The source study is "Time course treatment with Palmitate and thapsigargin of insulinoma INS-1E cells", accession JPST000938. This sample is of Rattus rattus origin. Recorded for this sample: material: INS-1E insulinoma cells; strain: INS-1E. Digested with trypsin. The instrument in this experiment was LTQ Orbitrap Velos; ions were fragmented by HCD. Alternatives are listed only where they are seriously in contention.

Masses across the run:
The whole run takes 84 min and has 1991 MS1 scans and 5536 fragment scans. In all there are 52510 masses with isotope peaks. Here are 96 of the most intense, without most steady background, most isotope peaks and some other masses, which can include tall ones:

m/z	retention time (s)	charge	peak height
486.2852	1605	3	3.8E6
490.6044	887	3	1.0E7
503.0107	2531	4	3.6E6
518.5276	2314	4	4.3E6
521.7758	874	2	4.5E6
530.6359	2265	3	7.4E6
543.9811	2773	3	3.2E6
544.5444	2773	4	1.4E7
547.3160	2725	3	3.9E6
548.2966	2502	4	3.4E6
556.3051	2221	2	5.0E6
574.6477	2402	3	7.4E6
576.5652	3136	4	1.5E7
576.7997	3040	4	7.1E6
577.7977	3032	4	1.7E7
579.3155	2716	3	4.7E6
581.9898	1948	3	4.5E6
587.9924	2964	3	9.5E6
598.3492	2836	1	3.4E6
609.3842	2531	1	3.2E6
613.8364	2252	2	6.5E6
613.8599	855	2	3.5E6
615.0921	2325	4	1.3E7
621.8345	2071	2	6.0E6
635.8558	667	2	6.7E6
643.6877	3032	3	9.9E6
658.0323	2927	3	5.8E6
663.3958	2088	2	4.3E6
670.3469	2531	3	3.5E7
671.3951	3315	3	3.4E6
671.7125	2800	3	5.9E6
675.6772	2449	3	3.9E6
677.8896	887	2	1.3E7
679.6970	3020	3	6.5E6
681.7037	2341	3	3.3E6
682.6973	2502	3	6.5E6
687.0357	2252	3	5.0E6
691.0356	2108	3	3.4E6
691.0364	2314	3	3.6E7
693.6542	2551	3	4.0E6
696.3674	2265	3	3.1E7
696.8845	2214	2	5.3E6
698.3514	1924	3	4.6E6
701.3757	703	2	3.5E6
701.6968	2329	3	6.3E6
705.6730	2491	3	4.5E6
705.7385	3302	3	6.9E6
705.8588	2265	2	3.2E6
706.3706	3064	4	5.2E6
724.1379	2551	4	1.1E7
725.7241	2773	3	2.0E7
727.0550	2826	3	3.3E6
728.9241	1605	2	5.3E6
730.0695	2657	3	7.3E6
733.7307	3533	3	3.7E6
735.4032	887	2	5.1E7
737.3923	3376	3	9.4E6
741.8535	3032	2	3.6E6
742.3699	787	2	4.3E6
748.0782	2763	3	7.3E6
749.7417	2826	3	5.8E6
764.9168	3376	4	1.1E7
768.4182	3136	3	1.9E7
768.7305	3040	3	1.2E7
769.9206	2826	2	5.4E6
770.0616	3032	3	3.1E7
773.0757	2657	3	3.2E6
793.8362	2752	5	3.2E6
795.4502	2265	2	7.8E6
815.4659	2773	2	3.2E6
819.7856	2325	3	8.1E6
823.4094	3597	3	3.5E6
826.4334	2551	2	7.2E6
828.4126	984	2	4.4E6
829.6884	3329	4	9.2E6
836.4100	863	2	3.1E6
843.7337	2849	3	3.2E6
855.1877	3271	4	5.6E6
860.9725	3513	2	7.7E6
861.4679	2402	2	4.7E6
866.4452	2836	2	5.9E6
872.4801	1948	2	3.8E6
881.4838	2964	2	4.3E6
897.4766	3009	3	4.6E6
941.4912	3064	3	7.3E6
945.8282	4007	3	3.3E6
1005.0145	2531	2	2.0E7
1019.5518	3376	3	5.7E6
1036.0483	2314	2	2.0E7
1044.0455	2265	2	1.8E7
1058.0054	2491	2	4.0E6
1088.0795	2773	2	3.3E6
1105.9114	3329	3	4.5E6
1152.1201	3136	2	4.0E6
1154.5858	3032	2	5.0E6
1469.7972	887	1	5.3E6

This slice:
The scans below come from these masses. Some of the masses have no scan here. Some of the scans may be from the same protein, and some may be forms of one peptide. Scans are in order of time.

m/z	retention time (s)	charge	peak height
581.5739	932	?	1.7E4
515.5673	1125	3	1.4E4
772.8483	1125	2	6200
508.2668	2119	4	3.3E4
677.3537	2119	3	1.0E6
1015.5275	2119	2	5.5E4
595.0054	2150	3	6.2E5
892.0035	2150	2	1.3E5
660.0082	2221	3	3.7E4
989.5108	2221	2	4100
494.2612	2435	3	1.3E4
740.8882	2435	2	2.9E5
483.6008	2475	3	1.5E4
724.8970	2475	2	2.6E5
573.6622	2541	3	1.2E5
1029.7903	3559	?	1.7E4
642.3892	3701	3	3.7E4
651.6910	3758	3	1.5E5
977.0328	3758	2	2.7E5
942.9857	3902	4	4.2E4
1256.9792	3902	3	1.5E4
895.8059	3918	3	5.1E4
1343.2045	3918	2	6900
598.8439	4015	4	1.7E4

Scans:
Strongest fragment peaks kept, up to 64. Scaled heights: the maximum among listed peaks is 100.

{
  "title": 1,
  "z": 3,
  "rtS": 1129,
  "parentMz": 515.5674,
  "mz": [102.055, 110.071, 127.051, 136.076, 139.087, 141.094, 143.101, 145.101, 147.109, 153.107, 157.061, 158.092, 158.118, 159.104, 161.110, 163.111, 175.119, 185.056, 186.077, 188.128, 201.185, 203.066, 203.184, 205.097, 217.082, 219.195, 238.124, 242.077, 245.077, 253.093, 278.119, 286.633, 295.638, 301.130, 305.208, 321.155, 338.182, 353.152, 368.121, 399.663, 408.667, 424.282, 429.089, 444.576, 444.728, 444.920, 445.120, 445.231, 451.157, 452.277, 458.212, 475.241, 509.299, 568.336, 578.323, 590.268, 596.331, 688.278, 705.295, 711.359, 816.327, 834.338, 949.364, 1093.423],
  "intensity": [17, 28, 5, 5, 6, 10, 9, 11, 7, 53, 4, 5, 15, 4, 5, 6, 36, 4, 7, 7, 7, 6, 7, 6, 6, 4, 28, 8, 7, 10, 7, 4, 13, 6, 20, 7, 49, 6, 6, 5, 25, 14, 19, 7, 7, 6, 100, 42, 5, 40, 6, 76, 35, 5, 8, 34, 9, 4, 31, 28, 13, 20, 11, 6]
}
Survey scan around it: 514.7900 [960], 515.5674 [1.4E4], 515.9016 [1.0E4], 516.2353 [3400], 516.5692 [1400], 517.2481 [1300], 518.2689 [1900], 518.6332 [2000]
Labelled peaks:
  475.241 y(3)
  338.182 y(2)
  452.277 b(1)
  175.119 y(1)
  509.299 b(2)
  590.268 y(4)
  705.295 y(5)
  711.359 b(4)
  110.071 imm(H)
  238.124 y(3)²⁺
  408.667 y(6)-H2O²⁺
  305.208 whole tag
  834.338 y(6)
  102.055 imm(E)
  424.282 a(1)
  816.327 y(6)-H2O
  295.638 y(4)²⁺
  949.364 y(7)
  253.093 internal DH
  596.331 b(3)
  578.323 b(3)-H2O
  245.077 internal DE
  321.155 y(2)-NH3
  353.152 y(5)²⁺
  1093.423 y(9)
  203.066 internal SD
  217.082 internal DE-CO
  458.212 y(3)-NH3
  368.121 internal DDH
  301.130 internal HY
  568.336 a(3)
  136.076 imm(Y)
  158.092 y(1)-NH3
  185.056 internal SD-H2O
  286.633 y(4)-H2O²⁺
Top candidate: [+304.2054]-FGSDEDDHYR (prob. 99%)
Source protein: HECT domain E3 ubiquitin protein ligase 4 (Hectd4, A0A8I5ZZM0, Rattus norvegicus)

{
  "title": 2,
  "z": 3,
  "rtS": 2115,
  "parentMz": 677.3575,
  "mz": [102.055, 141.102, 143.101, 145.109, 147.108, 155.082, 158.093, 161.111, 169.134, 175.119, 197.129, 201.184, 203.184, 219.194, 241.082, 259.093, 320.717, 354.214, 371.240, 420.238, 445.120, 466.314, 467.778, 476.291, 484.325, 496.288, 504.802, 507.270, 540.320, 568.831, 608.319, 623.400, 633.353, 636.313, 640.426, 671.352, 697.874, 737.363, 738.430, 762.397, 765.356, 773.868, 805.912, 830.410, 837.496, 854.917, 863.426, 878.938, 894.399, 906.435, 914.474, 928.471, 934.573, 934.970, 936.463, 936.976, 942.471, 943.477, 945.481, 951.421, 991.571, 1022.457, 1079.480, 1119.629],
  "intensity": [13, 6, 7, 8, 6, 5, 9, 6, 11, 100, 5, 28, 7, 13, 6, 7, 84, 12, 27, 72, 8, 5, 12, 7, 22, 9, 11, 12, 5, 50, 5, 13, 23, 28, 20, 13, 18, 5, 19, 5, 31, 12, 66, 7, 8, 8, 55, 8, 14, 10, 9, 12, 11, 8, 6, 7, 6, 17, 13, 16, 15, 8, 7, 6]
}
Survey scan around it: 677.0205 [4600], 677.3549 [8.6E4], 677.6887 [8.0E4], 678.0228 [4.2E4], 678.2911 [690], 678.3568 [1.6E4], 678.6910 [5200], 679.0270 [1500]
Labelled peaks:
  175.119 y(1)
  320.717 y(5)²⁺
  420.238 b(1)
  805.912 y(15)²⁺
  568.831 y(11)²⁺
  765.356 b(4)
  636.313 b(3)
  371.240 y(3)
  633.353 y(12)²⁺
  484.325 y(4)
  640.426 y(5)
  738.430 y(6)-NH3
  697.874 y(13)²⁺
  951.421 b(6)
  991.571 y(9)-NH3
  894.399 b(5)
  102.055 imm(E)
  623.400 y(5)-NH3
  671.352 parent-H2O³⁺
  354.214 y(3)-NH3
  467.778 y(8)-NH3²⁺
  507.270 b(2)
  773.868 b(12)²⁺
  928.471 b(15)²⁺
  504.802 y(9)²⁺
  169.134 internal PV-CO
  158.093 y(1)-NH3
  496.288 y(9)-NH3²⁺
  1022.457 b(7)
  837.496 y(7)-NH3
  878.938 b(14)²⁺
  1079.480 b(8)
  476.291 y(8)²⁺
  259.093 internal EE
  830.410 b(13)²⁺
  1119.629 y(11)-NH3
  241.082 internal EE-H2O
  608.319 a(3)
  737.363 a(4)
  197.129 internal PV
  540.320 y(10)²⁺
  762.397 y(14)²⁺
  466.314 y(4)-H2O
  155.082 internal GP
Top candidate: [+304.2054]-DSEEEGAGPVDRLPVR (prob. 90%)
Source protein: RING-type E3 ubiquitin transferase (Pja1, A0A8I6AEG5, Rattus norvegicus)

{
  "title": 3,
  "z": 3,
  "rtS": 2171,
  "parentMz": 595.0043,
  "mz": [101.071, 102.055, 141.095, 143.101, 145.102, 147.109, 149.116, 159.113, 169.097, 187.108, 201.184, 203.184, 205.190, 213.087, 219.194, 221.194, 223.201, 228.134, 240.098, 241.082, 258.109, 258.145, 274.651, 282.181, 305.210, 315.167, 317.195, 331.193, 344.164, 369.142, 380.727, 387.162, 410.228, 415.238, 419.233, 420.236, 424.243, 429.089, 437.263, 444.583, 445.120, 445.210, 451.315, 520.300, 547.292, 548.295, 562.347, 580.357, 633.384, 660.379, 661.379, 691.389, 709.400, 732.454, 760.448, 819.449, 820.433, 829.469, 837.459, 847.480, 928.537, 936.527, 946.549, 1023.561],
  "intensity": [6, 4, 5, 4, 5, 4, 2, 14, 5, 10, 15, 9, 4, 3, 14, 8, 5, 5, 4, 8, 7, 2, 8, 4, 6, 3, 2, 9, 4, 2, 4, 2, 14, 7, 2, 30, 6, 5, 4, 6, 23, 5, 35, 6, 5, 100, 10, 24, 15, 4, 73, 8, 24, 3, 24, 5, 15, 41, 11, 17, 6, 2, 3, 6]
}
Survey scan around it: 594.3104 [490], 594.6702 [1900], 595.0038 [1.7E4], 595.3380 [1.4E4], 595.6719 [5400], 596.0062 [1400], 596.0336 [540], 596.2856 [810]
Labelled peaks:
  548.295 b(2)
  661.379 b(3)
  829.469 b(5)-H2O
  451.315 y(1)
  420.236 b(1)
  580.357 y(2)
  709.400 y(3)
  760.448 b(4)
  847.480 b(5)
  633.384 a(3)
  820.433 y(4)-NH3
  410.228 y(4)-H2O²⁺
  159.113 internal VS-CO
  837.459 y(4)
  187.108 internal VS
  562.347 y(2)-H2O
  691.389 y(3)-H2O
  258.109 internal QE
  928.537 b(6)-H2O
  101.071 imm(Q)
  305.210 whole tag
  520.300 a(2)
  1023.561 y(6)
  819.449 y(4)-H2O
  228.134 internal VQ
  169.097 internal VS-H2O
  102.055 imm(E)
  240.098 internal QE-H2O
  946.549 b(6)
  315.167 internal SVQ
  732.454 a(4)
  936.527 y(5)
  419.233 y(4)²⁺
Top candidate: [+304.2054]-DQIVSVQEEK[+304.2054] (prob. 99%)
Source protein: Shootin-1 (Shtn1, A0MZ67, Rattus norvegicus)

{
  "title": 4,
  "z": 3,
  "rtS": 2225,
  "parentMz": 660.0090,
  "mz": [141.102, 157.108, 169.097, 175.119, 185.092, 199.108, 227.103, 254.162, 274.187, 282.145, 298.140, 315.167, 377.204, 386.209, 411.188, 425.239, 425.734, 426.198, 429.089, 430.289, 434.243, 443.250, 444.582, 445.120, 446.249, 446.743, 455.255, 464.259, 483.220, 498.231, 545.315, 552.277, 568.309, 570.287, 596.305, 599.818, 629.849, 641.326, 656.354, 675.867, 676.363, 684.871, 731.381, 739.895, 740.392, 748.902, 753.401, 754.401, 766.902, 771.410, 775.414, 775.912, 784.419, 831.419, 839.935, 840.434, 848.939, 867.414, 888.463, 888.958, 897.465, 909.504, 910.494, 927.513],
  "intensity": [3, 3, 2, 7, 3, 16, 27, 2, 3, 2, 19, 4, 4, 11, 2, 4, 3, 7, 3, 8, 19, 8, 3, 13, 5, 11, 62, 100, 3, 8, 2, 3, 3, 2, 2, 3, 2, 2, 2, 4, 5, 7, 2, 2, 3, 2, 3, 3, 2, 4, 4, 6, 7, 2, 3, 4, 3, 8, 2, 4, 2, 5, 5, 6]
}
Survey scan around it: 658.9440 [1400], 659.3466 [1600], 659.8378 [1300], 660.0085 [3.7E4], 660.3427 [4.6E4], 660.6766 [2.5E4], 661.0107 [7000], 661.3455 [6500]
Labelled peaks:
  464.259 y(7)²⁺
  455.255 y(7)-H2O²⁺
  227.103 internal PE
  298.140 internal APE
  199.108 internal PE-CO
  430.289 y(3)
  498.231 internal DPRE
  426.198 internal PEAQ
  784.419 y(14)²⁺
  175.119 y(1)
  684.871 y(12)²⁺
  775.912 y(14)-NH3²⁺
  927.513 y(7)
  909.504 y(7)-H2O
  910.494 y(7)-NH3
  676.363 y(12)-NH3²⁺
  775.414 y(14)-H2O²⁺
  840.434 y(15)-NH3²⁺
  675.867 y(12)-H2O²⁺
  888.958 y(16)-NH3²⁺
  185.092 b(2)
  157.108 y(1)-H2O
  740.392 y(13)-NH3²⁺
  839.935 y(15)-H2O²⁺
  274.187 y(2)
  753.401 internal PREDRV
  848.939 y(15)²⁺
  141.102 internal AP-CO
  483.220 internal PEAQG
  599.818 y(10)²⁺
  169.097 internal AP
  656.354 y(11)²⁺
  748.902 y(13)²⁺
  596.305 internal PEAQGL
  282.145 b(3)
  897.465 y(16)²⁺
  411.188 b(4)
  545.315 y(4)
  739.895 y(13)-H2O²⁺
  888.463 y(16)-H2O²⁺
  254.162 internal PR
Top candidate: [+42.0106]-AAPEAQGLGVDPREDRVR (prob. 99%)
Source protein: Zinc finger protein 277 (Zfp277, A0A8I5ZM30, Rattus norvegicus)

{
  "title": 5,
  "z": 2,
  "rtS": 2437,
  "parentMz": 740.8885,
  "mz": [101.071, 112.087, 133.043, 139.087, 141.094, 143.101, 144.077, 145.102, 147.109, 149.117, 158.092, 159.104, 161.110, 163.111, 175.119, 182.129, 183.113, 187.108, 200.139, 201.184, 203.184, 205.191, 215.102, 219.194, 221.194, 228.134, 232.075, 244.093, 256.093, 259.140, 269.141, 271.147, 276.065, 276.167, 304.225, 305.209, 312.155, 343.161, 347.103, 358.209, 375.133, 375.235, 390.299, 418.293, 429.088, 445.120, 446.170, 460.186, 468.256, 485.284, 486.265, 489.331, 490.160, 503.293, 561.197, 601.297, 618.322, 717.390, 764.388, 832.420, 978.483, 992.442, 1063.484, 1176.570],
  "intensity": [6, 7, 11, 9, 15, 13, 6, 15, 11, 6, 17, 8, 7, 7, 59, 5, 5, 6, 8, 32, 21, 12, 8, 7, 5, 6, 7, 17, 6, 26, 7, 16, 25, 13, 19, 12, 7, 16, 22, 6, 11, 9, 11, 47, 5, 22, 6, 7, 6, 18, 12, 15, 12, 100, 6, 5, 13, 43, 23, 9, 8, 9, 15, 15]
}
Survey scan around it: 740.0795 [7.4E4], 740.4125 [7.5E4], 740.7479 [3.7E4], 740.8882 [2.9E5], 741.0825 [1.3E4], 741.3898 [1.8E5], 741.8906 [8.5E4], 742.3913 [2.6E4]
Labelled peaks:
  503.293 y(4)
  175.119 y(1)
  418.293 b(1)
  717.390 y(6)
  259.140 y(2)-NH3
  276.065 internal C[+57.0215]D
  764.388 b(4)
  347.103 internal AC[+57.0215]D
  485.284 y(4)-H2O
  244.093 internal DQ
  158.092 y(1)-NH3
  343.161 internal VDQ
  489.331 b(2)
  1063.484 y(9)
  276.167 y(2)
  618.322 y(5)
  490.160 internal C[+57.0215]DVD
  486.265 y(4)-NH3
  305.209 whole tag
  390.299 a(1)
  375.133 internal C[+57.0215]DV
  133.043 imm(C(cam))
  375.235 y(3)
  832.420 y(7)
  992.442 y(8)
  200.139 internal QV-CO
  215.102 internal DV
  978.483 b(6)
  232.075 internal AC[+57.0215]
  112.087 imm(R-NH3)
  101.071 imm(Q)
  446.170 internal AC[+57.0215]DV
  228.134 internal QV
  358.209 y(3)-NH3
  187.108 internal DV-CO
  601.297 y(5)-NH3
Top candidate: [+304.2054]-LAC[+57.0215]DVDQVTR (prob. 99%)
Source protein: DNA-dependent protein kinase catalytic subunit (Prkdc, D3ZTN0, Rattus norvegicus)

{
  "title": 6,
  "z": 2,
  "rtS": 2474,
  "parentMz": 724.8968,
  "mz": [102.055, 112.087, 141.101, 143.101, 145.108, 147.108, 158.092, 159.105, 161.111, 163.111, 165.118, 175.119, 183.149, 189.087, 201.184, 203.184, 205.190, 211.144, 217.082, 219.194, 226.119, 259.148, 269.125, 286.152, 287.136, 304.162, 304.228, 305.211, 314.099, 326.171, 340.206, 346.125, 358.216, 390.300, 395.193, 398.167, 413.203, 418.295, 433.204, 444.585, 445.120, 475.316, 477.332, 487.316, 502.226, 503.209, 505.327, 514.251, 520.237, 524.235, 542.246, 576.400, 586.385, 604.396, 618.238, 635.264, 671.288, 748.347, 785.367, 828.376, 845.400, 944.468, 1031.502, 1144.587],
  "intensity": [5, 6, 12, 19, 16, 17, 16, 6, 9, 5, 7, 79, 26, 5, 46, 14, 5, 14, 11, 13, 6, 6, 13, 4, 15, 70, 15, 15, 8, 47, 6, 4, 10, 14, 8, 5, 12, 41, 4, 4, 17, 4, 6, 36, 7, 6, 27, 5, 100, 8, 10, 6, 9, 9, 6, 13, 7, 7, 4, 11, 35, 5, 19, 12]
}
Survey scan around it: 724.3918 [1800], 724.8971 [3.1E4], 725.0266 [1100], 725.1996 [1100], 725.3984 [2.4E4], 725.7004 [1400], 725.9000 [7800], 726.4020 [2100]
Labelled peaks:
  520.237 y(4)
  175.119 y(1)
  304.162 y(2)
  326.171 internal PLD
  418.295 b(1)
  487.316 b(2)-H2O
  845.400 y(7)
  505.327 b(2)
  183.149 internal PL-CO
  1031.502 y(9)
  158.092 y(1)-NH3
  287.136 y(2)-NH3
  305.211 whole tag
  390.300 a(1)
  211.144 internal PL
  635.264 y(5)
  413.203 internal PLDS
  828.376 y(7)-NH3
  217.082 internal SE
  542.246 internal PLDSE
  604.396 b(3)
  586.385 b(3)-H2O
  502.226 y(4)-H2O
  748.347 y(6)
  671.288 internal PLDSEE
  618.238 y(5)-NH3
  576.400 a(3)
  477.332 a(2)
  503.209 y(4)-NH3
  112.087 imm(R-NH3)
  189.087 internal SE-CO
  944.468 y(8)
  102.055 imm(E)
  433.204 y(3)
  346.125 internal SEE
  286.152 y(2)-H2O
Top candidate: [+304.2054]-ISVPLDSEER (prob. 99%)
Source protein: Semaphorin 4B (Sema4b, F1LSV0, Rattus norvegicus)

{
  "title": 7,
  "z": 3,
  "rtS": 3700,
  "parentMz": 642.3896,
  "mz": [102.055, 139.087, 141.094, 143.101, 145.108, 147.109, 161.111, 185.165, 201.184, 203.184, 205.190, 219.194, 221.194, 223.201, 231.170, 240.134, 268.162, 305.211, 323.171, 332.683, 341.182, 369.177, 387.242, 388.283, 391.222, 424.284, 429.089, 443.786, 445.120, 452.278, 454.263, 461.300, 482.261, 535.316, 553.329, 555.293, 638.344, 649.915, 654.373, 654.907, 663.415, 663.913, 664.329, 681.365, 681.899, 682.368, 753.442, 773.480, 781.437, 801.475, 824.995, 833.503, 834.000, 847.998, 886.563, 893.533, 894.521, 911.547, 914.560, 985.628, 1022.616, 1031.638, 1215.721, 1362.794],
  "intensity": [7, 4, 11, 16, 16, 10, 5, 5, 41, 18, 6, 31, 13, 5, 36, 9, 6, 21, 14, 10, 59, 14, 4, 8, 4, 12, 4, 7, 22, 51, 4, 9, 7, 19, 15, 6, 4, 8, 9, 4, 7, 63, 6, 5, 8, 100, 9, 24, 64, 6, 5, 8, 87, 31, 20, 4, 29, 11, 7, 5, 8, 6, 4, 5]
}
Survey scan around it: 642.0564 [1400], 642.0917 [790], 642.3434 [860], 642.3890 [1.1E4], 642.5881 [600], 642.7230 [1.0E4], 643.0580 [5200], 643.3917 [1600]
Labelled peaks: nothing assigned
Top candidate: no peptide assigned

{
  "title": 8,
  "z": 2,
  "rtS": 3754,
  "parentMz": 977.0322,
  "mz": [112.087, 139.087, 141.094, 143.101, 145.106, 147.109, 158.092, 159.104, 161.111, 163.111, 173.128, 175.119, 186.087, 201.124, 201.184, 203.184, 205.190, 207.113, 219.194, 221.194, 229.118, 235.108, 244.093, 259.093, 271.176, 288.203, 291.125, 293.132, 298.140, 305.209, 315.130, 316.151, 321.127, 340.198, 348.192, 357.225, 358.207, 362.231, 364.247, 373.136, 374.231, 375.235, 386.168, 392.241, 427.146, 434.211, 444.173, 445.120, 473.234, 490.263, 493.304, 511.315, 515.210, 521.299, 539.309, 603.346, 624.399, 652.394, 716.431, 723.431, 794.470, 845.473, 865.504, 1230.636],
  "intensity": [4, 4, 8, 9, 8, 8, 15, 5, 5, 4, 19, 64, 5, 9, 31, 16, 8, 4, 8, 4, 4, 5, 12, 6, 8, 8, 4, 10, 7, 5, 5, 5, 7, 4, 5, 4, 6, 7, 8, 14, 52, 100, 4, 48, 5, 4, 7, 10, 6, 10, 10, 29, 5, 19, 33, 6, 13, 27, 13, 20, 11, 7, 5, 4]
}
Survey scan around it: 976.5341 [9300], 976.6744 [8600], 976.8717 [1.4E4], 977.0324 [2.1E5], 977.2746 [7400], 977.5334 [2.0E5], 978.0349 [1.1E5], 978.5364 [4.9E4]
Labelled peaks:
  375.235 y(3)
  175.119 y(1)
  392.241 b(1)
  539.309 b(2)
  511.315 a(2)
  652.394 b(3)
  723.431 b(4)
  521.299 b(2)-H2O
  173.128 internal SL-CO
  158.092 y(1)-NH3
  373.136 internal NEE
  624.399 a(3)
  716.431 y(6)
  244.093 internal NE
  794.470 b(5)
  490.263 y(4)
  201.124 internal SL
  271.176 y(2)-NH3
  288.203 y(2)
  364.247 a(1)
  444.173 internal ANEE
  298.140 internal LDS-H2O
  845.473 y(7)
  473.234 y(4)-NH3
  358.207 y(3)-NH3
  603.346 y(5)
  259.093 internal EE
  315.130 internal ANE
  316.151 internal LDS
  865.504 b(6)
  186.087 internal AN
  305.209 whole tag
  357.225 y(3)-H2O
  112.087 imm(R-NH3)
  386.168 internal AANE
  229.118 internal LD
  1230.636 y(11)
Top candidate: [+304.2054]-SFLAAANEEILDSLR (prob. 99%)
Source protein: Bromodomain PHD finger transcription factor (Bptf, A0A8I5ZVH2, Rattus norvegicus)

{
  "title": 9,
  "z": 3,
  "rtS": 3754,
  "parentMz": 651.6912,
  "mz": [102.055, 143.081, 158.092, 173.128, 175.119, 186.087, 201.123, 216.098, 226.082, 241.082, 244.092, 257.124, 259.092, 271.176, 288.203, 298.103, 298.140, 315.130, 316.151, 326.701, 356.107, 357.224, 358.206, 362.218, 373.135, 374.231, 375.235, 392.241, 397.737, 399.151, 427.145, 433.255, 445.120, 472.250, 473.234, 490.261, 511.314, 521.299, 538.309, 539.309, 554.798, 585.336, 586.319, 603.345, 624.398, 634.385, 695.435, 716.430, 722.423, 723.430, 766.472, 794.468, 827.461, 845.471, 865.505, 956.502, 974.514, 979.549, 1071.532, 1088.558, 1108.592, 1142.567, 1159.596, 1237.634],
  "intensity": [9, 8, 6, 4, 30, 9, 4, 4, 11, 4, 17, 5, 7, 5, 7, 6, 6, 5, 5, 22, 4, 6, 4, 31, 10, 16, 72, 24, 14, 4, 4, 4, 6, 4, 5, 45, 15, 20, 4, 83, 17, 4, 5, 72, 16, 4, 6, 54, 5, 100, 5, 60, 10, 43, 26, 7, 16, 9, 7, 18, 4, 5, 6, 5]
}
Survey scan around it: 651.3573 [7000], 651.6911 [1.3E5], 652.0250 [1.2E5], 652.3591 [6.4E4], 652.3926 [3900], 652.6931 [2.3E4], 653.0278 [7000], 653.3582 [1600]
The same neutral mass as scan 8, at another charge and at about the same time. Shared peaks include that scan's b(6), y(1), y(2), y(3), y(4), y(5), y(6) and y(7).
Labelled peaks:
  723.430 b(4)
  539.309 b(2)
  603.345 y(5)
  375.235 y(3)
  794.468 b(5)
  716.430 y(6)
  490.261 y(4)
  845.471 y(7)
  175.119 y(1)
  865.505 b(6)
  392.241 b(1)
  521.299 b(2)-H2O
  1088.558 y(9)
  244.092 internal NE
  624.398 a(3)
  974.514 y(8)
  511.314 a(2)
  226.082 internal NE-H2O
  373.135 internal NEE
  827.461 y(7)-H2O
  979.549 b(7)
  102.055 imm(E)
  186.087 internal AN
  143.081 internal AA
  1071.532 y(9)-NH3
  956.502 y(8)-H2O
  259.092 internal EE
  288.203 y(2)
  695.435 a(4)
  1159.596 y(10)
  357.224 y(3)-H2O
  298.140 internal LDS-H2O
  158.092 y(1)-NH3
  473.234 y(4)-NH3
  1237.634 b(9)
  766.472 a(5)
  315.130 internal ANE
  316.151 internal LDS
  1142.567 y(10)-NH3
  271.176 y(2)-NH3
  257.124 internal AAN
  586.319 y(5)-NH3
  216.098 internal NE-CO
  358.206 y(3)-NH3
  241.082 internal EE-H2O
  634.385 b(3)-H2O
  173.128 internal SL-CO
  472.250 y(4)-H2O
  585.336 y(5)-H2O
  1108.592 b(8)
  201.123 internal SL
Top candidate: [+304.2054]-SFLAAANEEILDSLR (prob. 99%)
Source protein: Bromodomain PHD finger transcription factor (Bptf, A0A8I5ZVH2, Rattus norvegicus)

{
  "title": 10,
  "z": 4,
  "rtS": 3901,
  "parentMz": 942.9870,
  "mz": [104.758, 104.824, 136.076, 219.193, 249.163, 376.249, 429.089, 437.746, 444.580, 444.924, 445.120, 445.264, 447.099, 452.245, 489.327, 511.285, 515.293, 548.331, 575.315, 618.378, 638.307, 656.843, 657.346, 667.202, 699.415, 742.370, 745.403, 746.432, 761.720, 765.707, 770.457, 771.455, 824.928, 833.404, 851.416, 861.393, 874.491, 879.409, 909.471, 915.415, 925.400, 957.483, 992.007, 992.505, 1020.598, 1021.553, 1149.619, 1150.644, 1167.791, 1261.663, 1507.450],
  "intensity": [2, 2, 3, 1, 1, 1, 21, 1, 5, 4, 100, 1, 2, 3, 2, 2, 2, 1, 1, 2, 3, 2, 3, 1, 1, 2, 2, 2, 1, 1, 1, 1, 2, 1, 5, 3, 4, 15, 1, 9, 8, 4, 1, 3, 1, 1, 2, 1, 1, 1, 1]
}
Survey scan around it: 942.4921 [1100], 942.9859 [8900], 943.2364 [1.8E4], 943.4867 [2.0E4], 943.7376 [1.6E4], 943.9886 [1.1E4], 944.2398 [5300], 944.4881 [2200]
Labelled peaks:
  874.491 b(5)
  992.505 y(19)-NH3²⁺
  136.076 imm(Y)
  1149.619 b(7)
  618.378 b(3)
  515.293 y(5)
  489.327 b(2)
  824.928 y(15)²⁺
  746.432 b(4)
  992.007 y(19)-H2O²⁺
  376.249 b(1)
  1021.553 b(6)
  1261.663 y(12)-NH3
  770.457 y(8)
  699.415 y(7)
  575.315 y(11)²⁺
  1020.598 y(10)
Top candidate: [+304.2054]-ALEQQFQYILDDPSPAC[+57.0215]PLEEHLAALTAAPR (prob. 90%)
Source protein: Palmitoyl thioesterase CPT1C (Cpt1c, F1LN46, Rattus norvegicus)

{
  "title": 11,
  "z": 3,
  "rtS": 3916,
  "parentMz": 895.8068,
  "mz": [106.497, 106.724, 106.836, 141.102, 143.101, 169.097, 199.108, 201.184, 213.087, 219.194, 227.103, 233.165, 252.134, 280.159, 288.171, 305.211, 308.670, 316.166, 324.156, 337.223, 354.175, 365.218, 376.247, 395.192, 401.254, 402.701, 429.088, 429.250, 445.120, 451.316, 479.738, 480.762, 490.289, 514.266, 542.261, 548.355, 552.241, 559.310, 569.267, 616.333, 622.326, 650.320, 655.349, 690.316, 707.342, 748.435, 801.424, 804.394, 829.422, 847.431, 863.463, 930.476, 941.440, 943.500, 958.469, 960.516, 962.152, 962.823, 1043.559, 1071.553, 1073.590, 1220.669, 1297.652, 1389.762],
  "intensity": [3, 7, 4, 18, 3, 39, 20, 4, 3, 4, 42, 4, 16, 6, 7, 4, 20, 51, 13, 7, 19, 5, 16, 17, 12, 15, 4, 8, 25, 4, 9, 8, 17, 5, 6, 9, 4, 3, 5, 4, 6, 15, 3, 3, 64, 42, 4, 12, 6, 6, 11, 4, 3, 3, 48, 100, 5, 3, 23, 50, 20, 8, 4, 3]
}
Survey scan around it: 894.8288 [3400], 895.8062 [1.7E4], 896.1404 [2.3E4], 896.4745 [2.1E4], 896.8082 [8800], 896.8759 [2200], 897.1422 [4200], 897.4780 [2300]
Labelled peaks:
  960.516 y(8)
  707.342 b(4)
  316.166 internal PAF
  1071.553 b(8)
  958.469 b(7)
  227.103 internal PE
  748.435 y(6)
  169.097 internal PA
  1043.559 a(8)
  199.108 internal PE-CO
  1073.590 y(9)
  141.102 internal PA-CO
  395.192 internal PEPA
  490.289 b(2)
  376.247 b(1)
  252.134 internal GPP
  650.320 b(3)
  324.156 internal PEP
  804.394 b(5)
  863.463 y(7)
  548.355 y(4)
  429.250 internal PAFL
  480.762 y(8)²⁺
  1220.669 y(10)
  622.326 a(3)
  542.261 internal PEPAF
  365.218 internal PPGL
  569.267 internal PDAER
  1297.652 b(10)
  930.476 a(7)
  305.211 whole tag
  941.440 b(7)-NH3
  690.316 b(4)-NH3
  213.087 internal PD
  655.349 internal PEPAFL
  943.500 y(8)-NH3
Top candidate: [+304.2054]-ANC[+57.0215]GPPGLPEPAFLPDAERFLI (prob. 99%)
Source protein: Centrosomal protein 170B (Cep170b, D4A1G8, Rattus norvegicus)

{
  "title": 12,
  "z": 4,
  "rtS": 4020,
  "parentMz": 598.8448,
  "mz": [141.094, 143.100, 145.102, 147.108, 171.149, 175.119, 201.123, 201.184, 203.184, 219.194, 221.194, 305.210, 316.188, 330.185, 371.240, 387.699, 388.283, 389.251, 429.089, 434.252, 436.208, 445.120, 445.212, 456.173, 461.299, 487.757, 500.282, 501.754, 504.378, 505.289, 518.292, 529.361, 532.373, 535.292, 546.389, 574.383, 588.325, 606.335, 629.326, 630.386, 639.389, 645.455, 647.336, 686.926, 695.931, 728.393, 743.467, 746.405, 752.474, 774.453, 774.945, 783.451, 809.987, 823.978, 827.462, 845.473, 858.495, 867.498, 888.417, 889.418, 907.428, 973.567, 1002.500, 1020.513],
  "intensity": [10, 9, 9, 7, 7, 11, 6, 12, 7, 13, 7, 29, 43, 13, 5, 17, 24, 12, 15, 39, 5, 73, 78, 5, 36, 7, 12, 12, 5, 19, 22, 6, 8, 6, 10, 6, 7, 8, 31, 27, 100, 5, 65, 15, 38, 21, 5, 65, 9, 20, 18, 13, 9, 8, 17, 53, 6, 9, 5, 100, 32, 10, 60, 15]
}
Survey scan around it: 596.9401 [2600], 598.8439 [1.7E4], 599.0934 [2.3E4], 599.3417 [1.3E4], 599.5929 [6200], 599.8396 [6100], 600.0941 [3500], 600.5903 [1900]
Labelled peaks:
  639.389 y(8)²⁺
  889.418 b(6)
  647.336 y(5)
  746.405 y(6)
  1002.500 b(7)
  845.473 y(7)
  434.252 b(1)
  695.931 y(9)²⁺
  629.326 y(5)-H2O
  305.210 whole tag
  630.386 y(8)-H2O²⁺
  518.292 y(4)
  728.393 y(6)-H2O
  774.453 b(9)²⁺
  505.289 b(2)
  774.945 b(9)²⁺+i
  827.462 y(7)-H2O
  686.926 y(9)-H2O²⁺
  389.251 y(3)
  500.282 y(4)-H2O
  175.119 y(1)
  546.389 internal IK[+304.2054]
  752.474 y(10)²⁺
  809.987 y(11)²⁺
  823.978 b(10)²⁺
  606.335 b(3)
  532.373 internal K[+304.2054]V
  588.325 b(3)-H2O
  858.495 y(12)²⁺
  645.455 internal IK[+304.2054]V
  371.240 y(3)-H2O
  504.378 internal K[+304.2054]V-CO
  743.467 y(10)-H2O²⁺
Top candidate: [+304.2054]-EATAD[-18.0106]DLIK[+304.2054]VVEELTR (prob. 50%); alternatively [+304.2054]-EAT[-18.0106]ADDLIK[+304.2054]VVEELTR (prob. 35%)
The peaks do not settle the modification site.
Source protein: DNA damage-binding protein 1 (Ddb1, Q9ESW0, Rattus norvegicus), if the peptide is right

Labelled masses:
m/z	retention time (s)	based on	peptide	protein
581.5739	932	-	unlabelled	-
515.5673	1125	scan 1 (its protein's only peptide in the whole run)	[+304.2054]-FGSDEDDHYR	Hectd4 (rests on one peptide)
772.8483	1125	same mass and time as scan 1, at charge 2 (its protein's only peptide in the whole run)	[+304.2054]-FGSDEDDHYR	Hectd4 (rests on one peptide)
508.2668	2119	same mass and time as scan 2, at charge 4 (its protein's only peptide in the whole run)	[+304.2054]-DSEEEGAGPVDRLPVR	Pja1 (rests on one peptide)
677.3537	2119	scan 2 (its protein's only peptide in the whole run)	[+304.2054]-DSEEEGAGPVDRLPVR	Pja1 (rests on one peptide)
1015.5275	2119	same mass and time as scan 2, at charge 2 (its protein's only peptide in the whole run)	[+304.2054]-DSEEEGAGPVDRLPVR	Pja1 (rests on one peptide)
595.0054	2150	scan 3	[+304.2054]-DQIVSVQEEK[+304.2054]	Shtn1
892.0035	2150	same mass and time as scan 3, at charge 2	[+304.2054]-DQIVSVQEEK[+304.2054]	Shtn1
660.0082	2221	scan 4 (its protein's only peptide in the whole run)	[+42.0106]-AAPEAQGLGVDPREDRVR	Zfp277 (rests on one peptide)
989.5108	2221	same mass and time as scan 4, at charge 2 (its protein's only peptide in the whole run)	[+42.0106]-AAPEAQGLGVDPREDRVR	Zfp277 (rests on one peptide)
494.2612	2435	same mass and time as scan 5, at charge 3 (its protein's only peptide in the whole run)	[+304.2054]-LAC[+57.0215]DVDQVTR	Prkdc (rests on one peptide)
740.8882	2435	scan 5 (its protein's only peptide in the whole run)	[+304.2054]-LAC[+57.0215]DVDQVTR	Prkdc (rests on one peptide)
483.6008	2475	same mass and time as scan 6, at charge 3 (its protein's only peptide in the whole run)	[+304.2054]-ISVPLDSEER	Sema4b (rests on one peptide)
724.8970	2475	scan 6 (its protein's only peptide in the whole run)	[+304.2054]-ISVPLDSEER	Sema4b (rests on one peptide)
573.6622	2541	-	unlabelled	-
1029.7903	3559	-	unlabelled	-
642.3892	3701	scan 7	unlabelled	-
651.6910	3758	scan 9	[+304.2054]-SFLAAANEEILDSLR	Bptf
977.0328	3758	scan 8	[+304.2054]-SFLAAANEEILDSLR	Bptf
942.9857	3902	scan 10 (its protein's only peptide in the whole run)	[+304.2054]-ALEQQFQYILDDPSPAC[+57.0215]PLEEHLAALTAAPR	Cpt1c (rests on one peptide)
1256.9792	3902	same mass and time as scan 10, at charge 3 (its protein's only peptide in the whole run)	[+304.2054]-ALEQQFQYILDDPSPAC[+57.0215]PLEEHLAALTAAPR	Cpt1c (rests on one peptide)
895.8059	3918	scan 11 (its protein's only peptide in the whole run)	[+304.2054]-ANC[+57.0215]GPPGLPEPAFLPDAERFLI	Cep170b (rests on one peptide)
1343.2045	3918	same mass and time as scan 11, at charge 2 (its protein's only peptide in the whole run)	[+304.2054]-ANC[+57.0215]GPPGLPEPAFLPDAERFLI	Cep170b (rests on one peptide)
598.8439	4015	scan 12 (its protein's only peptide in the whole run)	[+304.2054]-EATAD[-18.0106]DLIK[+304.2054]VVEELTR (only a guess)	Ddb1, if the peptide is right (rests on one peptide)